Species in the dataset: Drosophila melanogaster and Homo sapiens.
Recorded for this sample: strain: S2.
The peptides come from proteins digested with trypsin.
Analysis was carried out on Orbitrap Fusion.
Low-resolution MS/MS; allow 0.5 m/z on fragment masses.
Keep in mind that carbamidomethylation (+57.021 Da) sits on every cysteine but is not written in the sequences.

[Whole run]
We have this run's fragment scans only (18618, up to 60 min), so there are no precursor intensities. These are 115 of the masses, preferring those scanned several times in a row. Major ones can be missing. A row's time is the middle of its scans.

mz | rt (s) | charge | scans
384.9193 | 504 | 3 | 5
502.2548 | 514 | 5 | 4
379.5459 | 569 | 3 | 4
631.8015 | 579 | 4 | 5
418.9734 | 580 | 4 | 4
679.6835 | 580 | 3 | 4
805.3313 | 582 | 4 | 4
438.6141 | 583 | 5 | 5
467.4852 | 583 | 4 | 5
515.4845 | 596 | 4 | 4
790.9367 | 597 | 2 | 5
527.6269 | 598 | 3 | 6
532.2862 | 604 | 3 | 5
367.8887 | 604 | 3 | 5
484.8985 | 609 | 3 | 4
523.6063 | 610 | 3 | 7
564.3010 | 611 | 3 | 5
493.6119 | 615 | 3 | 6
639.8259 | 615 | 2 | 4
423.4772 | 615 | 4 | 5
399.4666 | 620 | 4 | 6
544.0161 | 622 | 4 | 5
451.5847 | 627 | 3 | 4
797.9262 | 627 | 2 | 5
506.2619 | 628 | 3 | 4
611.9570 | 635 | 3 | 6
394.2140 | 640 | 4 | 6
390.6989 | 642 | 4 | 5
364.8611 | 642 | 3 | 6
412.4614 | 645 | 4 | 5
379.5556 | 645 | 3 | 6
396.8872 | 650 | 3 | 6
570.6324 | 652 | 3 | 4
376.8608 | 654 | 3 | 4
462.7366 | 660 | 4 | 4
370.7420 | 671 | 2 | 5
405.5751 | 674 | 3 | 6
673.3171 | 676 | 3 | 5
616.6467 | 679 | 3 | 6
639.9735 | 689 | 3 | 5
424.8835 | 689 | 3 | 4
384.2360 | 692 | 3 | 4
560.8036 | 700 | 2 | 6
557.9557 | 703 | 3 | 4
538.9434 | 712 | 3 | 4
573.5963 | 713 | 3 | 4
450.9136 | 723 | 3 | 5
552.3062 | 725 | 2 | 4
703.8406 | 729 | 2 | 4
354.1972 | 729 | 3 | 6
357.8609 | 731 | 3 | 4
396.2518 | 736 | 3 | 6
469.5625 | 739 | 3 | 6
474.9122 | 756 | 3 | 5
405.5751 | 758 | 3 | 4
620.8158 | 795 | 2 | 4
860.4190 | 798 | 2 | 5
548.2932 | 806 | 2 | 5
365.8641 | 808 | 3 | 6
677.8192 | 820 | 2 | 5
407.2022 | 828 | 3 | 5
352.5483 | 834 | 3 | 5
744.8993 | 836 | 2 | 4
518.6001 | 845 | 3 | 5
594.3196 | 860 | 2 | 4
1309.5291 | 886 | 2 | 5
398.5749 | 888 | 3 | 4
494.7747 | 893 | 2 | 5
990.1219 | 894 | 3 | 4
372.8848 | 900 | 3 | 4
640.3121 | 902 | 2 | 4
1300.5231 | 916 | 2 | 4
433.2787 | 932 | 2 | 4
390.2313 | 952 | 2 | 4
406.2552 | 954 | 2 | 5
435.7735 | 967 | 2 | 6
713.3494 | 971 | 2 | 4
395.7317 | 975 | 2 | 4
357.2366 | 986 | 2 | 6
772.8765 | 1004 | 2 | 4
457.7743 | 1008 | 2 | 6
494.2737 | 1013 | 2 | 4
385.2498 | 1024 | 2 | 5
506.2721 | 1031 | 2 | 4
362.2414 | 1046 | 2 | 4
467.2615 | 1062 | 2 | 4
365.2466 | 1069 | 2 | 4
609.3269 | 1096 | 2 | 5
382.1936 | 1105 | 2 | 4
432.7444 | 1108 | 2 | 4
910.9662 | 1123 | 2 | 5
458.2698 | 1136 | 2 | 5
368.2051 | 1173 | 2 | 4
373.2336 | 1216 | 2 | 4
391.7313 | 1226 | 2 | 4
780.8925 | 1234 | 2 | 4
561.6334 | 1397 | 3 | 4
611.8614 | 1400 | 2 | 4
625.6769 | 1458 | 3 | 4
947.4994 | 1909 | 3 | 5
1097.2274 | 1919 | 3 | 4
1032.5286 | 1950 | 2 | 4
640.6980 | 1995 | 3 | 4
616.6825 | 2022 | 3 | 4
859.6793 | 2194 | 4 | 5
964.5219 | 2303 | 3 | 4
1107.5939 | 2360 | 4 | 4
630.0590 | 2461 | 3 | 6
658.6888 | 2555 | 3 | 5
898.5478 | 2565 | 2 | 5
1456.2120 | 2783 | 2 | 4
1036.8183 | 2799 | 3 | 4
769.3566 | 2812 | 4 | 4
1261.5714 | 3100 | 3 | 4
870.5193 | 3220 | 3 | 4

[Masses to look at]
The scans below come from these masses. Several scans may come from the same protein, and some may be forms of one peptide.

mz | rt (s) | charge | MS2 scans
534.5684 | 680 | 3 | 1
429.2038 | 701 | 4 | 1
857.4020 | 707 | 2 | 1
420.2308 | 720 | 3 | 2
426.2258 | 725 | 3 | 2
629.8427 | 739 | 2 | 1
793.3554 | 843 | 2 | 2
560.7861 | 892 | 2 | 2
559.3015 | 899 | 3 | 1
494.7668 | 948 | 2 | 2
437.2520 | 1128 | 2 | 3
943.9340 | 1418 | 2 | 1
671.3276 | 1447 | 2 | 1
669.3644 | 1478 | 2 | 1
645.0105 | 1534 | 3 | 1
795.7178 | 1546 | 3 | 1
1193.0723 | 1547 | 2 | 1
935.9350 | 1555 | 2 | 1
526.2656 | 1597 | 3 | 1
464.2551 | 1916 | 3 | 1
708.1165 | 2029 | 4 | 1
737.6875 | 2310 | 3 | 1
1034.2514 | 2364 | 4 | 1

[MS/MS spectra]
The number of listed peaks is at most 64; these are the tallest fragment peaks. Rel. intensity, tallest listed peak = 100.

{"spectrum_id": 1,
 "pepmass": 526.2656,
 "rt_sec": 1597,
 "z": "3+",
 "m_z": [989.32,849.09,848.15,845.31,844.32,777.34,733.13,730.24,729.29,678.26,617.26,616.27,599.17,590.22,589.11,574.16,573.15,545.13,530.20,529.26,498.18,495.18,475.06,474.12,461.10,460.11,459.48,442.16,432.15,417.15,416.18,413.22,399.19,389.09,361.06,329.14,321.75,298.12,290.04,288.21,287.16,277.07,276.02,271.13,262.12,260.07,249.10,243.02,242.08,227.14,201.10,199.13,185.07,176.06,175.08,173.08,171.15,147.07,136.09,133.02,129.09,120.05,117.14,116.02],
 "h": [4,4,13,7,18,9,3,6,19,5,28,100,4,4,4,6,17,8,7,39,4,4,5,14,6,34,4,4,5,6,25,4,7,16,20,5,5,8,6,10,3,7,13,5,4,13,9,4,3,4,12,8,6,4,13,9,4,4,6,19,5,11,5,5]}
Peak labels: 616.27 y5, 529.26 y4, 460.11 b4, 617.26 y5 isotope, 416.18 y3, 361.06 a3, 729.29 y6, 844.32 y7, 573.15 b5, 389.09 b3, 260.07 b2, 175.08 y1, 848.15 b7, 288.21 y2, 530.20 y4 isotope, 845.31 y7 isotope, 399.19 y3-NH3, 417.15 y3 isotope, 461.10 b4 isotope, 574.16 b5 isotope, 271.13 y2-NH3, 432.15 a4, 849.09 b7 isotope, 442.16 b4-H2O, 242.08 b2-H2O, 733.13 b6
Proposed sequence: VCEALCDLSLQIR
Estimated probability: 0.99
Other candidates: none found

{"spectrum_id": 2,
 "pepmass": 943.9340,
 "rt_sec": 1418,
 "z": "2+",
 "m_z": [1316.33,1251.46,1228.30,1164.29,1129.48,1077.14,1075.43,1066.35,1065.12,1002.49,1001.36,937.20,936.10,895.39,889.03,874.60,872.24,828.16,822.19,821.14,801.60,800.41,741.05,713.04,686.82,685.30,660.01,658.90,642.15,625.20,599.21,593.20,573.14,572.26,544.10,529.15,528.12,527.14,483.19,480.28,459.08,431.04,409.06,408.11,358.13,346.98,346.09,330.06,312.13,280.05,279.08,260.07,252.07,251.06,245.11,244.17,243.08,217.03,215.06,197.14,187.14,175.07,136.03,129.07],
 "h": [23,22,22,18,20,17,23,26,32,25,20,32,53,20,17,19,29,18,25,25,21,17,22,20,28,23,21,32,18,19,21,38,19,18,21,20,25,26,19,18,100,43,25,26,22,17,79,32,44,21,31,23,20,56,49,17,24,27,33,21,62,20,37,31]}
Peak labels: 459.08 b4, 187.14 a2, 312.13 b3-H2O, 593.20 y5, 136.03 Y immonium, 215.06 b2, 330.06 b3, 129.07 y1-H2O, 243.08 y2-NH3, 260.07 y2, 1228.30 y10, 544.10 a5, 572.26 b5
Proposed sequence: ITDEISYEDVEM[Oxidation]GELK
Estimated probability: 0.99
Other candidates: none found

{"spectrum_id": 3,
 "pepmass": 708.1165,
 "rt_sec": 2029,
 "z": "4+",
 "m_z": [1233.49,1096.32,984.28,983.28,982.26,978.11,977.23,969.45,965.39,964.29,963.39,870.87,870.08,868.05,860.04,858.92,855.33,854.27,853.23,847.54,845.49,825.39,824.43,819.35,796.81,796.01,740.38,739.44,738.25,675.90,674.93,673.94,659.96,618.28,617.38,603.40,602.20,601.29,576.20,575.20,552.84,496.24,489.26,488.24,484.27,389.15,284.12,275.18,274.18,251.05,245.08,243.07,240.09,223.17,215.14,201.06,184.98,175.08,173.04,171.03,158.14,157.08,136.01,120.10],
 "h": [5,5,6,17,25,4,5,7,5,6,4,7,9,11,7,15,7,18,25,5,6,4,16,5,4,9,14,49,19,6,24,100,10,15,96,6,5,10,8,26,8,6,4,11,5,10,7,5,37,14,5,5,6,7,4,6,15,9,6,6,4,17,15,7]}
Peak labels: 673.94 b11++, 617.38 b10++, 739.44 b12++, 274.18 y2, 575.20 y5, 982.26 y8, 853.23 y7, 738.25 y6, 854.27 y7 isotope, 157.08 y1-H2O, 983.28 y8 isotope, 824.43 b14++, 136.01 Y immonium, 858.92 b15-H2O++, 251.05 b2, 488.24 y4, 868.05 b15++, 601.29 b5-H2O, 659.96 b17+++, 389.15 y3, 796.01 b13++, 175.08 y1, 552.84 b9++, 576.20 y5 isotope, 496.24 b8++, 964.29 y8-H2O, 1233.49 b10, 489.26 y4 isotope
Proposed sequence: HIVLREDQLEIMLGSLEDYSVDVR
Estimated probability: 0.99
Other candidates: none found

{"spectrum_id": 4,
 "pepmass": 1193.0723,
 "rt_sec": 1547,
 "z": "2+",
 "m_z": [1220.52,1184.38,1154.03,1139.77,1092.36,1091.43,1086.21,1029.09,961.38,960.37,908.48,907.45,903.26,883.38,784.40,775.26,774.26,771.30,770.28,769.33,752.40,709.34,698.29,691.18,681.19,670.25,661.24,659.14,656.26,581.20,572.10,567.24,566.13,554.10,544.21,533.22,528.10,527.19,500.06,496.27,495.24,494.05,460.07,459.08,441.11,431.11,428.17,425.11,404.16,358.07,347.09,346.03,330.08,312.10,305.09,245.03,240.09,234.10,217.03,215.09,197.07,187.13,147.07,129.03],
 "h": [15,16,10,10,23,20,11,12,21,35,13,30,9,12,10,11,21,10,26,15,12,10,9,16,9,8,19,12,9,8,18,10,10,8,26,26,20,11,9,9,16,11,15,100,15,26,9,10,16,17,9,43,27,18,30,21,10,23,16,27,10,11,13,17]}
Against scan 2, this peptide measures about 498.28 Da heavier. Shared peaks include that scan's b2, b3, b4 and b5. Moved by the same mass: that scan's y5 to 1091.43 (y10 here).
Peak labels: 459.08 b4, 960.37 y9, 907.45 y16++, 305.09 y3, 215.09 b2, 330.08 b3, 544.21 a5, 533.22 y5, 431.11 a4, 234.10 y2, 774.26 y7, 961.38 y9 isotope, 1091.43 y10, 661.24 y6, 572.10 b5, 312.10 b3-H2O, 129.03 y1-H2O, 404.16 y4, 217.03 y2-NH3, 441.11 b4-H2O, 1220.52 y11, 460.07 b4 isotope, 147.07 y1, 659.14 b6, 775.26 y7 isotope, 197.07 b2-H2O, 903.26 y8, 554.10 b5-H2O
Proposed sequence: ITDEISYEDVEMGELKEVASK
Estimated probability: 0.99
Other candidates: none found

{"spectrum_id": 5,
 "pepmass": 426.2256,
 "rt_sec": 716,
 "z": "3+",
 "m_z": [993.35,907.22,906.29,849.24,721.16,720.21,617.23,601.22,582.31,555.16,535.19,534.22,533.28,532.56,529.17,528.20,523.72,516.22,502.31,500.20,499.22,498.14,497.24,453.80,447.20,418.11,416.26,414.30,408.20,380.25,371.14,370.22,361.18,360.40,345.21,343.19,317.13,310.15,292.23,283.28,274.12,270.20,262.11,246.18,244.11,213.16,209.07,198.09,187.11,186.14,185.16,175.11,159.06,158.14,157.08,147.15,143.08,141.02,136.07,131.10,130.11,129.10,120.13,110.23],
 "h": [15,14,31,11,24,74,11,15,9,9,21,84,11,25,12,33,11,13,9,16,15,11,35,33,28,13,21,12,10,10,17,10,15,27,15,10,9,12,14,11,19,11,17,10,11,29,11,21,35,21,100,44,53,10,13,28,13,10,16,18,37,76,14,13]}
Peak labels: 185.16 a2, 534.22 y5, 720.21 y6, 159.06 W immonium, 175.11 y1, 497.24 y9++, 453.80 y8++, 906.29 y8, 213.16 b2, 447.20 y4, 532.56 y10++, 721.16 y6 isotope, 535.19 y5 isotope, 371.14 b4, 993.35 y9, 907.22 y8 isotope, 157.08 y1-H2O, 516.22 y5-H2O, 849.24 y7, 270.20 b6-H2O++, 343.19 y3-NH3 or a4, 582.31 y11++
Proposed sequence: LVASGEWSSGKR
Estimated probability: 0.99
Other candidates: none found

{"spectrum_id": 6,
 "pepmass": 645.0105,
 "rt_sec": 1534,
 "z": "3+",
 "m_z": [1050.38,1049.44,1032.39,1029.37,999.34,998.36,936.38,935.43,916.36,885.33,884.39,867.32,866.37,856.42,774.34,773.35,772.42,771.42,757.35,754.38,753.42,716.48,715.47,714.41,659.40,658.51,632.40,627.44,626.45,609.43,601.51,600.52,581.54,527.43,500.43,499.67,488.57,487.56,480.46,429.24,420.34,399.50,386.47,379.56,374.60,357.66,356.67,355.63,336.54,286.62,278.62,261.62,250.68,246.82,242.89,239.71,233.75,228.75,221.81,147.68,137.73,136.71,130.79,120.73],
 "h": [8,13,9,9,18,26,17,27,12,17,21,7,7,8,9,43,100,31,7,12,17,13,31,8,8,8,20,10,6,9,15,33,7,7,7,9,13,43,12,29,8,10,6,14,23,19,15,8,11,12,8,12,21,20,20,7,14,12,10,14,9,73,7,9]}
Peak labels: 772.42 y7, 773.35 y7 isotope, 487.56 y4, 600.52 y5, 715.47 y6, 771.42 b7, 935.43 y8, 998.36 b9, 884.39 b8, 357.66 b6++, 999.34 b9 isotope, 753.42 b7-H2O, 936.38 y8 isotope, 601.51 y5 isotope, 488.57 y4 isotope, 716.48 y6 isotope, 1049.44 y9, 480.46 b4, 627.44 b5, 609.43 b5-H2O, 499.67 b9++, 1050.38 y9 isotope, 714.41 b6, 658.51 b12-H2O++, 581.54 b10++, 866.37 b8-H2O, 386.47 b7++
Proposed sequence: LQHTFSGLNYGDILQVK
Estimated probability: 0.99
Other candidates: none found

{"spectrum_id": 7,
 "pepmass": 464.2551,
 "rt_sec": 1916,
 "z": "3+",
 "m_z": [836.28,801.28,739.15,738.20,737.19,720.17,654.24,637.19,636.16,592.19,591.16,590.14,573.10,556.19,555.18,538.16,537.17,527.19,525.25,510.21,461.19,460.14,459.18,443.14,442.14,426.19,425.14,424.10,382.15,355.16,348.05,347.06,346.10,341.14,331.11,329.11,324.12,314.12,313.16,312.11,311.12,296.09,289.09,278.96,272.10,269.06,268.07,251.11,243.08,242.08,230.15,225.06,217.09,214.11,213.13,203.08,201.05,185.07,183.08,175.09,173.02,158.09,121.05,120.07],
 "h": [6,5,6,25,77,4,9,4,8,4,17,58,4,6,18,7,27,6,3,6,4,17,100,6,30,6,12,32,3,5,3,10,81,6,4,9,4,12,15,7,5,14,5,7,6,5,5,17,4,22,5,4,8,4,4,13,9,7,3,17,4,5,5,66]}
Peak labels: 459.18 y4, 346.10 y3, 737.19 y6, 120.07 F immonium, 590.14 y5, 424.10 b4-H2O, 442.14 b4, 537.17 b5-H2O, 738.20 y6 isotope, 555.18 b5, 460.14 y4 isotope, 591.16 y5 isotope, 175.09 y1, 296.09 b3-H2O, 329.11 y3-NH3, 654.24 b6, 201.05 b2, 272.10 y2-NH3, 836.28 y7, 556.19 b5 isotope, 443.14 b4 isotope, 801.28 b7, 289.09 y2, 173.02 a2, 183.08 b2-H2O
Proposed sequence: EALQLVFMLGNR
Estimated probability: 0.99
Other candidates: none found

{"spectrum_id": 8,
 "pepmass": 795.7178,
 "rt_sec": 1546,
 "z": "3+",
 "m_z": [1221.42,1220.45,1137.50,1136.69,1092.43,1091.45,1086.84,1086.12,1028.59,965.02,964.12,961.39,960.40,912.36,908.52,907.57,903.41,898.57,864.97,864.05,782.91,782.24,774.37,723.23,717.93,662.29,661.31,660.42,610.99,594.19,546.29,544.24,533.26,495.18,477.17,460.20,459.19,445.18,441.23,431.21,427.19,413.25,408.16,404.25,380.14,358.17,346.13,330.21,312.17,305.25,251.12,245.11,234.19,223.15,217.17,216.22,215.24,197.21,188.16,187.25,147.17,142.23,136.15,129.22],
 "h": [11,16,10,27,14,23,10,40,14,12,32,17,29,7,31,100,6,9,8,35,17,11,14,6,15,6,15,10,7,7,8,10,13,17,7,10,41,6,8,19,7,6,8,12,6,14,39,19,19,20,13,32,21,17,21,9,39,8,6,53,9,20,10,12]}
The same neutral mass as scan 4, in a different charge state and at about the same time. Recurring here: scan 4's y5, y6, y7, y8, y9, y10, y11 and y16++.
Peak labels: 907.57 y16++, 187.25 a2, 459.19 b4, 1086.12 y19++, 215.24 b2, 864.05 y15++, 964.12 y17++, 960.40 y9, 1136.69 y20++, 1091.45 y10, 217.17 y2-NH3, 234.19 y2, 305.25 y3, 431.21 a4, 312.17 b3-H2O, 330.21 b3, 961.39 y9 isotope, 1220.45 y11, 661.31 y6, 717.93 y13++, 774.37 y7, 1092.43 y10 isotope, 1028.59 y18++, 533.26 y5, 404.25 y4, 1221.42 y11 isotope, 782.24 y14++, 660.42 y12++, 136.15 Y immonium, 460.20 b4 isotope, 147.17 y1, 898.57 y16-H2O++, 197.21 b2-H2O, 546.29 y10++, 441.23 b4-H2O, 610.99 y11++, 903.41 y8, 662.29 y6 isotope
Proposed sequence: ITDEISYEDVEMGELKEVASK
Estimated probability: 0.99
Other candidates: none found

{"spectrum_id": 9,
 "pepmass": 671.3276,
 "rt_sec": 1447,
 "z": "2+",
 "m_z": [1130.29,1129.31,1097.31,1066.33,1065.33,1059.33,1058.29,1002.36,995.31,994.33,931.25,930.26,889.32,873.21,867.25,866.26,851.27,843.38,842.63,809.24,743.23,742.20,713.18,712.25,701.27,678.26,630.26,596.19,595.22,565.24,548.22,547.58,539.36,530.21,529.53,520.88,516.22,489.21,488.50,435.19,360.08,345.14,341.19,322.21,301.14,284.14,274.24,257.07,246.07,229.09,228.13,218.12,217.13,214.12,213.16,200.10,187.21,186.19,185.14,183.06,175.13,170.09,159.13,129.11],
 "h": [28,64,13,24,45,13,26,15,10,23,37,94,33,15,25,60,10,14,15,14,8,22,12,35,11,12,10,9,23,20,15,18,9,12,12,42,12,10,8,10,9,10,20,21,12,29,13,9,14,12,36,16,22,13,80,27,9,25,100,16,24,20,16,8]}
Peak labels: 185.14 a2, 930.26 y7, 213.16 b2, 1129.31 y9, 931.25 y7 isotope, 889.32 b8-H2O, 284.14 b3, 1130.29 y9 isotope, 1058.29 y8, 175.13 y1, 595.22 y4, 742.20 y5, 322.21 y2, 565.24 y9++, 873.21 y6, 1002.36 b9-H2O, 1059.33 y8 isotope, 435.19 y3, 596.19 y4 isotope, 743.23 y5 isotope
Proposed sequence: VLAQGMM[Oxidation]CLFR
Estimated probability: 0.90
Other candidates: VLAQGM[Oxidation]MCLFR 0.05
The fragments leave the site open.

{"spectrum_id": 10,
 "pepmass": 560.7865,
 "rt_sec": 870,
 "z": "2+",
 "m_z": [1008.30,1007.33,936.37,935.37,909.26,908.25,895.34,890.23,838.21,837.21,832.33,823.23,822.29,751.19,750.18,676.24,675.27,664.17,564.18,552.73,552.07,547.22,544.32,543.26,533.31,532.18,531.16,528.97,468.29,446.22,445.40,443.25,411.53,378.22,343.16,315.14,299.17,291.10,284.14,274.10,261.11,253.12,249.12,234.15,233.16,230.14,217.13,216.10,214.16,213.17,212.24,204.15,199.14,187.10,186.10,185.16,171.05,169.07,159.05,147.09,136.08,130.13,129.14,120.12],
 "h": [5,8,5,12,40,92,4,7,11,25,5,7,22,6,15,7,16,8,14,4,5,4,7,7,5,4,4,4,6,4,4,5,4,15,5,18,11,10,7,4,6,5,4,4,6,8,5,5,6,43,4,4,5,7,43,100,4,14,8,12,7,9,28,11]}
Compared with scan 5, this peptide measures about 156.10 Da lighter. The peaks in common include that scan's b2. Shifted by that mass: scan 5's y4 to 291.10 (y3 here), y5 to 378.22 (y4 here), y6 to 564.18 (y5 here), y8 to 750.18 (y7 here), y9 to 837.21 (y8 here).
Peak labels: 185.16 a2, 908.25 y9, 213.17 b2, 909.26 y9 isotope, 129.14 y1-H2O, 837.21 y8, 675.27 y6-H2O, 378.22 y4, 750.18 y7, 564.18 y5, 147.09 y1, 838.21 y8 isotope, 291.10 y3, 1007.33 y10, 159.05 W immonium, 284.14 b3, 890.23 y9-H2O, 751.19 y7 isotope, 1008.30 y10 isotope, 343.16 a4, 547.22 y5-NH3, 204.15 y2
Proposed sequence: LVASGEWSSGK
Estimated probability: 0.99
Other candidates: none found

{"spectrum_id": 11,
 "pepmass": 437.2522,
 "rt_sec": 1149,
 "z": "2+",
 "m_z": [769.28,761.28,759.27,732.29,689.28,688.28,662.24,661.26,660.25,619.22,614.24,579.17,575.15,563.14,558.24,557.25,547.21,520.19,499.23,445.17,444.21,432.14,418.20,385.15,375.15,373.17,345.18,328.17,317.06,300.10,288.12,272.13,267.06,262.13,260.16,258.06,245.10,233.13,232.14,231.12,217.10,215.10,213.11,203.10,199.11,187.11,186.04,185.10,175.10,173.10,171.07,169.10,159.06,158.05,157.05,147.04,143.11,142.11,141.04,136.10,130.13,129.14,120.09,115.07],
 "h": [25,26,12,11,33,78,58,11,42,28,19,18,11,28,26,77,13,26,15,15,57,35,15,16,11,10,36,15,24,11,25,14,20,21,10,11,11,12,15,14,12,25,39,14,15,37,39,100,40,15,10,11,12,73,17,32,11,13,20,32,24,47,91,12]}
Peak labels: 688.28 y6, 557.25 y5, 158.05 a2, 444.21 y4, 175.10 y1, 345.18 y3, 689.28 y6 isotope, 558.24 y5 isotope, 215.10 y2-NH3, 317.06 b3, 157.05 y1-H2O, 445.17 y4 isotope, 328.17 y3-NH3, 232.14 y2, 759.27 y7, 169.10 b2-NH3, 300.10 b3-NH3
Proposed sequence: NAMLVIGR
Estimated probability: 0.99
Other candidates: none found

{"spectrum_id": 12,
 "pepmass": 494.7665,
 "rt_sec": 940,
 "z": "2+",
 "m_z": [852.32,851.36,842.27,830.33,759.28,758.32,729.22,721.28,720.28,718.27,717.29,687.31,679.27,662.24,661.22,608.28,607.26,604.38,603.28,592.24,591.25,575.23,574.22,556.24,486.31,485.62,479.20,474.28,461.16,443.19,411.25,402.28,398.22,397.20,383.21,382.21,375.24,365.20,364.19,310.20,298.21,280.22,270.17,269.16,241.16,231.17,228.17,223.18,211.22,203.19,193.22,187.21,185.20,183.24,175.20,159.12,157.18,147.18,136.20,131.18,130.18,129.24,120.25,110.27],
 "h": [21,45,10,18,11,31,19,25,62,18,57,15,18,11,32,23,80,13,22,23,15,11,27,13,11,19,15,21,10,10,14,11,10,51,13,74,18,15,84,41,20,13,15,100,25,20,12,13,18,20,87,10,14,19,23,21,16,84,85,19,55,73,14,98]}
Peak labels: 269.16 b2, 136.20 Y immonium, 364.19 b3-H2O, 147.18 y1, 607.26 y5, 382.21 b3, 129.24 y1-H2O, 720.28 y6, 397.20 y3, 851.36 y7, 310.20 y2, 574.22 b5-H2O, 721.28 y6 isotope, 241.16 a2, 608.28 y5 isotope, 592.24 b5, 852.32 y7 isotope, 485.62 precursor-H2O++, 679.27 b6, 365.20 b3-H2O isotope, 479.20 b4, 383.21 b3 isotope, 575.23 b5-H2O isotope, 398.22 y3 isotope, 842.27 b7, 461.16 b4-H2O
Proposed sequence: HMLPISYK
Estimated probability: 0.99
Other candidates: none found

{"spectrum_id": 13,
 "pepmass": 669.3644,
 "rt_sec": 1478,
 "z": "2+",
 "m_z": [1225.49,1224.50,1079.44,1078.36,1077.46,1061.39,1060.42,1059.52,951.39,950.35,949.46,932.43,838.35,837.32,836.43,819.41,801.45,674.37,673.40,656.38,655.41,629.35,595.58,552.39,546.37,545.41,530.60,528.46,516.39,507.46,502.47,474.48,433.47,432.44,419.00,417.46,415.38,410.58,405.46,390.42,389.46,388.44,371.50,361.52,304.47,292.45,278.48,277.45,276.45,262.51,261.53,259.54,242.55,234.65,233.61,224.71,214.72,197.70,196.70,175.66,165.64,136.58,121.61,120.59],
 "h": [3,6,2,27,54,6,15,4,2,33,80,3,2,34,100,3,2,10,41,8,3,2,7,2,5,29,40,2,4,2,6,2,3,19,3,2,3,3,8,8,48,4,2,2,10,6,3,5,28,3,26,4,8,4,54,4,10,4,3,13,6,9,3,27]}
Peak labels: 836.43 y6, 949.46 y7, 1077.46 y8, 389.46 b3, 673.40 y5, 530.60 y8-H2O++, 837.32 y6 isotope, 950.35 y7 isotope, 545.41 y4, 1078.36 y8 isotope, 261.53 b2, 432.44 y3, 304.47 y2, 674.37 y5 isotope, 656.38 y5-NH3, 390.42 b3 isotope, 502.47 b4, 546.37 y4 isotope, 1059.52 y8-H2O, 419.00 y6++, 415.38 y3-NH3, 819.41 y6-NH3, 655.41 y5-H2O, 433.47 y3 isotope, 361.52 a3, 371.50 b3-H2O, 528.46 y4-NH3, 474.48 a4
Proposed sequence: IFQLYQLQER
Estimated probability: 0.99
Other candidates: none found

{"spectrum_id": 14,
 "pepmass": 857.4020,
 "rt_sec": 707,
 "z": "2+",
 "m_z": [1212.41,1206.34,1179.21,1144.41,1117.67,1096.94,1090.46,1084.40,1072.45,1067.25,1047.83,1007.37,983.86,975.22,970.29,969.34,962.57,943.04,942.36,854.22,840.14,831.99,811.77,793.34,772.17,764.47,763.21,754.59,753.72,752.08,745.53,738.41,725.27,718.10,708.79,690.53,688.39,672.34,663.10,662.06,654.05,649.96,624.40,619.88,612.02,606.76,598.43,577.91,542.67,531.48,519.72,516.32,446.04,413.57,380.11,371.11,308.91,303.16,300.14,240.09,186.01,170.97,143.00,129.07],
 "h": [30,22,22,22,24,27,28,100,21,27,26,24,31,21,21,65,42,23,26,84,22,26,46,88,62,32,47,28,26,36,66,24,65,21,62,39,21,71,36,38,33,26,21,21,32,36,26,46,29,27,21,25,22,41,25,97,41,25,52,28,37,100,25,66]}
Peak labels: 1084.40 y8, 170.97 b2, 371.11 b4, 854.22 y6, 672.34 y10++, 129.07 y1-H2O, 969.34 y7, 772.17 y12++, 300.14 b3, 606.76 y9++, 1212.41 y9, 542.67 y8++, 303.16 y2, 143.00 a2, 970.29 y7 isotope
Proposed sequence: AVEAMKDDYECVRK
Estimated probability: 0.99
Other candidates: none found

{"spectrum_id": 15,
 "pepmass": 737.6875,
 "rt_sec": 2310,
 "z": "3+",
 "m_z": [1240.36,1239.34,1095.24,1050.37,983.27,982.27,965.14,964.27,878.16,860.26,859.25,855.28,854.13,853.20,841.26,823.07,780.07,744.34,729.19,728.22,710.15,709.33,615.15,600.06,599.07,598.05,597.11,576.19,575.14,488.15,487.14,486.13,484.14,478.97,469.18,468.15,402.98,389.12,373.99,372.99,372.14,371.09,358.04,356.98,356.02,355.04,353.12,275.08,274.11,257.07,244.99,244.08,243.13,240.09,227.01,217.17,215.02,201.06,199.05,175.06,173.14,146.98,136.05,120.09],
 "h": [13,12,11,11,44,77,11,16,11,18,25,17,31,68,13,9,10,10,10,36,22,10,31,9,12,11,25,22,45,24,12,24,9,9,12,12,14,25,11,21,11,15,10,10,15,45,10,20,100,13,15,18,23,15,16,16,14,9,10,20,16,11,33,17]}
Compared with scan 3, this peptide measures about 618.40 Da lighter. The peaks in common include scan 3's y1, y2, y3, y4, y5, y7 and y8.
Peak labels: 274.11 y2, 982.27 y8, 853.20 y7, 575.14 y5, 355.04 b3-H2O, 983.27 y8 isotope, 728.22 b6, 136.05 Y immonium, 854.13 y7 isotope, 615.15 b5 or b11++, 859.25 b7, 597.11 b5-H2O, 389.12 y3, 486.13 b4, 488.15 y4, 576.19 y5 isotope, 710.15 b6-H2O, 372.99 b3, 175.06 y1, 964.27 y8-H2O, 227.01 b2-H2O, 371.09 y3-H2O, 257.07 y2-NH3, 841.26 b7-H2O, 1239.34 y11, 468.15 b4-H2O, 598.05 b5-H2O isotope, 965.14 y8-H2O isotope, 729.19 b6 isotope
Proposed sequence: EDQLEIMLGSLEDYSVDVR
Estimated probability: 0.99
Other candidates: none found

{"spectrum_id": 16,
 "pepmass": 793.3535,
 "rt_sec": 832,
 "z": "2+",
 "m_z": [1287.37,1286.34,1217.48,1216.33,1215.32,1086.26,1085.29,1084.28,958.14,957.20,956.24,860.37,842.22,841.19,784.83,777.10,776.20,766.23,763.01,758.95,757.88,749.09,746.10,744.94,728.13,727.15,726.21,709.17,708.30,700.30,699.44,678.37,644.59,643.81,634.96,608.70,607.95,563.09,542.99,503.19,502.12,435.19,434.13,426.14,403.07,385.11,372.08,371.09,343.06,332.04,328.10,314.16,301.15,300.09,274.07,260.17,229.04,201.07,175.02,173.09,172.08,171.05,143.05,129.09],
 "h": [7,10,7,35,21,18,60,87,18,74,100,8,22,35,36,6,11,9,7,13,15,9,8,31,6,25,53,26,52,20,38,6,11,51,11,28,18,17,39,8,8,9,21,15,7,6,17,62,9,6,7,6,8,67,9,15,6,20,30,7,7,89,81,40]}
Relative to scan 14, the neutral mass is about 128.10 Da lighter. Recurring here: that scan's b2, b3 and b4. Moved by the same mass: scan 14's y2 to 175.02 (y1 here), y6 to 726.21 (y5 here), y7 to 841.19 (y6 here), y8 to 956.24 (y7 here), y9 to 1084.28 (y8 here).
Peak labels: 956.24 y7, 171.05 b2, 1084.28 y8, 143.05 a2, 957.20 y7 isotope, 300.09 b3, 371.09 b4, 1085.29 y8 isotope, 726.21 y5, 708.30 y11++, 643.81 y10++, 542.99 y8++, 841.19 y6, 175.02 y1, 608.70 y9++, 727.15 y5 isotope, 434.13 y3, 1215.32 y9, 372.08 b4 isotope, 563.09 y4, 757.88 y12++, 1286.34 y10, 343.06 a4, 274.07 y2, 502.12 b5, 860.37 b8, 1287.37 y10 isotope
Proposed sequence: AVEAMKDDYECVR
Estimated probability: 0.99
Other candidates: none found

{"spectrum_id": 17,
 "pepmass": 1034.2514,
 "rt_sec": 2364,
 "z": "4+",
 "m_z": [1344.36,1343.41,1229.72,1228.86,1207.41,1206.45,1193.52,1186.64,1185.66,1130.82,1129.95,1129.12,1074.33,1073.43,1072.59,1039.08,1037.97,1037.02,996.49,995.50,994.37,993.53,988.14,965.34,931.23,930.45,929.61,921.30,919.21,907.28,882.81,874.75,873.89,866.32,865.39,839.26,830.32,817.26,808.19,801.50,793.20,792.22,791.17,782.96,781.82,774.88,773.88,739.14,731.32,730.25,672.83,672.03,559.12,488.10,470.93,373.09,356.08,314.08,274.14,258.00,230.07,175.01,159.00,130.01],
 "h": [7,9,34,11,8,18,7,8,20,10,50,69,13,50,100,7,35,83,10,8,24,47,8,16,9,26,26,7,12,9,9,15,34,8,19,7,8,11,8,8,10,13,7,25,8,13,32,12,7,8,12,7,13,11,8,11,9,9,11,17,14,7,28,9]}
Peak labels: 1072.59 y20++, 1037.02 y19++, 1129.12 y21++, 993.53 y18++, 159.00 W immonium, 782.96 b14++, 1185.66 y22++, 1206.45 y10, 258.00 b2, 230.07 a2, 792.22 y6, 559.12 b5, 739.14 b13++, 1228.86 y23++, 373.09 b3, 274.14 y2, 488.10 b4, 907.28 y7, 1343.41 y11, 882.81 b16++, 1207.41 y10 isotope, 839.26 b15++, 672.03 y11++, 175.01 y1, 1344.36 y11 isotope
Proposed sequence: WADDAPQEHLDAQSISIIASGACGALIHGLEDEFLEVR
Estimated probability: 0.99
Other candidates: none found

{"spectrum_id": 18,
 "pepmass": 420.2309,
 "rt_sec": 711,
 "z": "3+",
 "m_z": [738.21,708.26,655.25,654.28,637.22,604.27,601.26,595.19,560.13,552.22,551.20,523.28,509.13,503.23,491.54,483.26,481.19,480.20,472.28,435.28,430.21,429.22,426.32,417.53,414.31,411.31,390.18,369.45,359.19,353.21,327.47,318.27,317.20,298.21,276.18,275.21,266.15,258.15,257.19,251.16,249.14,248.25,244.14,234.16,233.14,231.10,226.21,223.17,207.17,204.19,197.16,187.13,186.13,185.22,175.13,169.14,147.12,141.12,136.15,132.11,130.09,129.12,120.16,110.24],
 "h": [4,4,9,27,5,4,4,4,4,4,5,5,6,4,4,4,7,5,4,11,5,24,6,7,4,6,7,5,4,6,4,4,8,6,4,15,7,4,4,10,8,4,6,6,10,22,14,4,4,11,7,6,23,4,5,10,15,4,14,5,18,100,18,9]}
Peak labels: 129.12 y1-H2O, 120.16 F immonium, 275.21 y2, 147.12 y1, 435.28 y7++ or b7++, 249.14 a2, 258.15 y2-NH3, 257.19 y2-H2O, 503.23 y4, 604.27 y5
Proposed sequence: EFLHQTLDKK
Estimated probability: 0.99
Other candidates: none found

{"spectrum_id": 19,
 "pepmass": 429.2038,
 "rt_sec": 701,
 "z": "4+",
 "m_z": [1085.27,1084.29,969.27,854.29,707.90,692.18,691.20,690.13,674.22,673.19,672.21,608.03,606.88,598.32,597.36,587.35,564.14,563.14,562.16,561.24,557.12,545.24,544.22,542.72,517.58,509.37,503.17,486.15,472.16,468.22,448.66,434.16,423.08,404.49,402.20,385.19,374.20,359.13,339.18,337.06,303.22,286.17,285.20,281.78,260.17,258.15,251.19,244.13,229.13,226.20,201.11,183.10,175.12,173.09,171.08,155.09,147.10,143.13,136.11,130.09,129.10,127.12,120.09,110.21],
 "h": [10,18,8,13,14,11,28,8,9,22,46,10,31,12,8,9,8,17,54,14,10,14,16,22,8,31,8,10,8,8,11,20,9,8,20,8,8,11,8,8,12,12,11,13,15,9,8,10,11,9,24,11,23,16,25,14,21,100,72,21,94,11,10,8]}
Same neutral mass as scan 14, at another charge and at about the same time. Shared peaks include scan 14's b2, y2, y6, y7, y8, y8++, y9++ and y10++.
Peak labels: 143.13 a2, 129.10 y1-H2O, 136.11 Y immonium, 562.16 y4, 672.21 y10++, 606.88 y9++, 691.20 y5, 171.08 b2, 542.72 y8++, 147.10 y1, 402.20 y3, 1084.29 y8, 563.14 y4 isotope, 544.22 y4-H2O, 707.90 y11++, 281.78 y4++, 854.29 y6, 303.22 y2, 286.17 y2-NH3, 692.18 y5 isotope, 448.66 y10+++, 285.20 y2-H2O, 1085.27 y8 isotope, 385.19 y3-NH3, 969.27 y7, 503.17 b9-H2O++
Proposed sequence: AVEAMKDDYECVRK
Estimated probability: 0.99
Other candidates: none found

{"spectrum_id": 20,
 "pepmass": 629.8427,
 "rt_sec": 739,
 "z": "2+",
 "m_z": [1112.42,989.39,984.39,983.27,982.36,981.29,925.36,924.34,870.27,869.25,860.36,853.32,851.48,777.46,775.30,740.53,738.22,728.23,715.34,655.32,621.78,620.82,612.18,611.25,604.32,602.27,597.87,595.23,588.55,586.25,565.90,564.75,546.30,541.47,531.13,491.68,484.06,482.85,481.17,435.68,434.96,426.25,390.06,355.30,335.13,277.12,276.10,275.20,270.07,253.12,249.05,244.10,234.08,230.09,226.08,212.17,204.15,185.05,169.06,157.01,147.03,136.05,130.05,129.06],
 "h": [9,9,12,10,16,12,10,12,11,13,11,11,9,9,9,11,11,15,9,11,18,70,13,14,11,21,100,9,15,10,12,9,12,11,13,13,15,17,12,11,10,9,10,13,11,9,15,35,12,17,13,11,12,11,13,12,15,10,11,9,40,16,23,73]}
Same neutral mass as scan 18, in a different charge state and at about the same time. Recurring here: scan 18's y1, y2 and y5.
Peak labels: 129.06 y1-H2O, 620.82 precursor-H2O++, 147.03 y1, 275.20 y2, 982.36 y8, 249.05 a2, 491.68 y8++, 869.25 y7 or b7, 984.39 b8, 655.32 b5, 604.32 y5, 738.22 b6-H2O, 390.06 b3 or y3, 983.27 y8 isotope, 1112.42 b9
Proposed sequence: EFLHQTLDKK
Estimated probability: 0.99
Other candidates: none found

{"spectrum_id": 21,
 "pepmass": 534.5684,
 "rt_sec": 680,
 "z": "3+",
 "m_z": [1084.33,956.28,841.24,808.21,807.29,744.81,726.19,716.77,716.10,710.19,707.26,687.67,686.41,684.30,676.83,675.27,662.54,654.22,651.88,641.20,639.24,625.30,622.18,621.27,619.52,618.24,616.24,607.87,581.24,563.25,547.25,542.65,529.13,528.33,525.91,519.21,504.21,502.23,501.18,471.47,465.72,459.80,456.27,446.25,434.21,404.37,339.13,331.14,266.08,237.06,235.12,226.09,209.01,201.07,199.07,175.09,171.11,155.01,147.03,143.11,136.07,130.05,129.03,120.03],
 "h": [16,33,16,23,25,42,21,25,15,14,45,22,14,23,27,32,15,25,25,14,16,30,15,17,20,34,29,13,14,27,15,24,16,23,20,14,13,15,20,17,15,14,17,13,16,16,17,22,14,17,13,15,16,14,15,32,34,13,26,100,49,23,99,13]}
Relative to scan 16, the neutral mass is about 15.99 Da heavier. Recurring here: scan 16's y1, y3, y4, y5, y6, y7, y8 and y8++. Moved by the same mass, divided by the ion's charge: scan 16's y9++ to 616.24, y10++ to 651.88, y11++ to 716.77.
Peak labels: 143.11 a2, 136.07 Y immonium, 171.11 b2, 956.28 y7, 175.09 y1, 616.24 y9++, 563.25 y4, 651.88 y10++, 716.77 y11++, 542.65 y8++, 726.19 y5, 841.24 y6, 434.21 y3, 1084.33 y8
Proposed sequence: AVEAM[Oxidation]KDDYECVR
Estimated probability: 0.99
Other candidates: none found

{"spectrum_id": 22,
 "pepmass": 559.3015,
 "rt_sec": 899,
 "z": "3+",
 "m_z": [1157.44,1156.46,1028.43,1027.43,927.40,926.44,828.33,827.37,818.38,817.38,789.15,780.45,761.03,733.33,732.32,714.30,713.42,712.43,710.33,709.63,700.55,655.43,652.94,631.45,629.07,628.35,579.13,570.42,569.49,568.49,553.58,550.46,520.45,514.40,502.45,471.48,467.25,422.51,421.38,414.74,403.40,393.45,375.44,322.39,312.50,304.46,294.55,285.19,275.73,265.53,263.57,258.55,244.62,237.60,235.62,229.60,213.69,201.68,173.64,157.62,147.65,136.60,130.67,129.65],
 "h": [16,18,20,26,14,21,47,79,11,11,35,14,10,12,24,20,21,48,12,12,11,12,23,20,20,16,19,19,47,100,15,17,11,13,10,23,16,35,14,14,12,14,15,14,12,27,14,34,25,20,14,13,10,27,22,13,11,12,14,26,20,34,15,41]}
Peak labels: 568.49 y5, 827.37 y8, 712.43 y7, 828.33 y8 isotope, 569.49 y5 isotope, 129.65 b3++, 789.15 y15++, 285.19 y5++, 1027.43 y10, 732.32 b7-H2O, 471.48 y4, 713.42 y7 isotope, 926.44 y9, 1028.43 y10 isotope, 579.13 y11++, 1156.46 y11, 628.35 y12++, 1157.44 y11 isotope, 553.58 precursor-H2O+++, 927.40 y9 isotope, 514.40 y10++, 655.43 y6, 733.33 b7-H2O isotope, 710.33 y13++
Proposed sequence: VGTYVETVDGSPPVKK
Estimated probability: 0.99
Other candidates: none found

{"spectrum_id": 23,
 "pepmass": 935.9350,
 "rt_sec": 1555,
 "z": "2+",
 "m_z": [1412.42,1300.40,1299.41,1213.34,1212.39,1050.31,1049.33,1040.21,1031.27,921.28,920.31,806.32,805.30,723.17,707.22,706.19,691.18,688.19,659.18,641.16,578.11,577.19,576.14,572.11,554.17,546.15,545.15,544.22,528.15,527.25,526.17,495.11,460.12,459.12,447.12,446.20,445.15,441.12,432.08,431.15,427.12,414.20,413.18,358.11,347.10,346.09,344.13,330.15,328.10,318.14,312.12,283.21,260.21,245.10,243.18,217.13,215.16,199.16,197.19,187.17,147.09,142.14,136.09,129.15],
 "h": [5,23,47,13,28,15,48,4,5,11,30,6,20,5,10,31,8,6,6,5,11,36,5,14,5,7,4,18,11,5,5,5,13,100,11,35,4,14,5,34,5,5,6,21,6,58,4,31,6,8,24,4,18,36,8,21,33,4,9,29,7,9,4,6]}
Relative to scan 2, the neutral mass is about 16.00 Da lighter. Shared peaks include that scan's b2, b3, b4, b5 and y2. Moved by the same mass: that scan's y5 to 577.19, y10 to 1212.39.
Peak labels: 459.12 b4, 1049.33 y9, 1299.41 y11, 577.19 y5, 446.20 y4, 431.15 a4, 215.16 b2, 706.19 y6, 330.15 b3, 920.31 y8, 187.17 a2, 1212.39 y10, 312.12 b3-H2O, 1300.40 y11 isotope, 805.30 y7, 260.21 y2, 544.22 a5, 1050.31 y9 isotope, 572.11 b5, 441.12 b4-H2O, 1213.34 y10 isotope, 460.12 b4 isotope, 578.11 y5 isotope, 921.28 y8 isotope, 447.12 y4 isotope, 707.22 y6 isotope, 243.18 y2-NH3, 147.09 y1, 806.32 y7 isotope, 688.19 y6-H2O, 659.18 b6, 554.17 b5-H2O, 1412.42 y12, 1031.27 y9-H2O, 136.09 Y immonium
Proposed sequence: ITDEISYEDVEMGELK
Estimated probability: 0.99
Other candidates: none found

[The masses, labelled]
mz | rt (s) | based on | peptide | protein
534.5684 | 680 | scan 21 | AVEAM[Oxidation]KDDYECVR | IntS4
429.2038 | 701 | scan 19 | AVEAMKDDYECVRK | IntS4
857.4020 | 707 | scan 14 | AVEAMKDDYECVRK | IntS4
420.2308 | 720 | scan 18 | EFLHQTLDKK | IntS4
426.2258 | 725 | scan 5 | LVASGEWSSGKR | IntS4
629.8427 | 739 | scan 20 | EFLHQTLDKK | IntS4
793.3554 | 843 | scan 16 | AVEAMKDDYECVR | IntS4
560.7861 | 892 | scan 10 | LVASGEWSSGK | IntS4
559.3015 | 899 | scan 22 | VGTYVETVDGSPPVKK | IntS4
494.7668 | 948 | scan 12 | HMLPISYK | IntS4
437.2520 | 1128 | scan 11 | NAMLVIGR | IntS4
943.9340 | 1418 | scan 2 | ITDEISYEDVEM[Oxidation]GELK | IntS4
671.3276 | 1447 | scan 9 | VLAQGMM[Oxidation]CLFR (site uncertain) | IntS4
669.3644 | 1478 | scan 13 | IFQLYQLQER | IntS4
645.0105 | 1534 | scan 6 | LQHTFSGLNYGDILQVK | IntS4
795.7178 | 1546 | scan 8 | ITDEISYEDVEMGELKEVASK | IntS4
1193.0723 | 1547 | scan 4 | ITDEISYEDVEMGELKEVASK | IntS4
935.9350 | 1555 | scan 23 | ITDEISYEDVEMGELK | IntS4
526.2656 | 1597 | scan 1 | VCEALCDLSLQIR | IntS4
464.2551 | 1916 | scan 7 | EALQLVFMLGNR | IntS4
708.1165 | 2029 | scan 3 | HIVLREDQLEIMLGSLEDYSVDVR | IntS4
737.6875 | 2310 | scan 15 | EDQLEIMLGSLEDYSVDVR | IntS4
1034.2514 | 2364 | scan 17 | WADDAPQEHLDAQSISIIASGACGALIHGLEDEFLEVR | IntS4

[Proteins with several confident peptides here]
- Scans 1, 2, 3, 4, 5, 6, 7, 8, 9, 10, 11, 12, 13, 14, 15, 16, 17, 18, 19, 20, 21, 22 and 23: 18 peptides of Integrator complex subunit 4 (IntS4, Q9W3E1). These scans cover residues 9-24, 114-144, 190-200, 207-214, 235-242, 294-319, 344-356, 372-381, 399-448, 498-521 and 757-773 of its 1022 residues.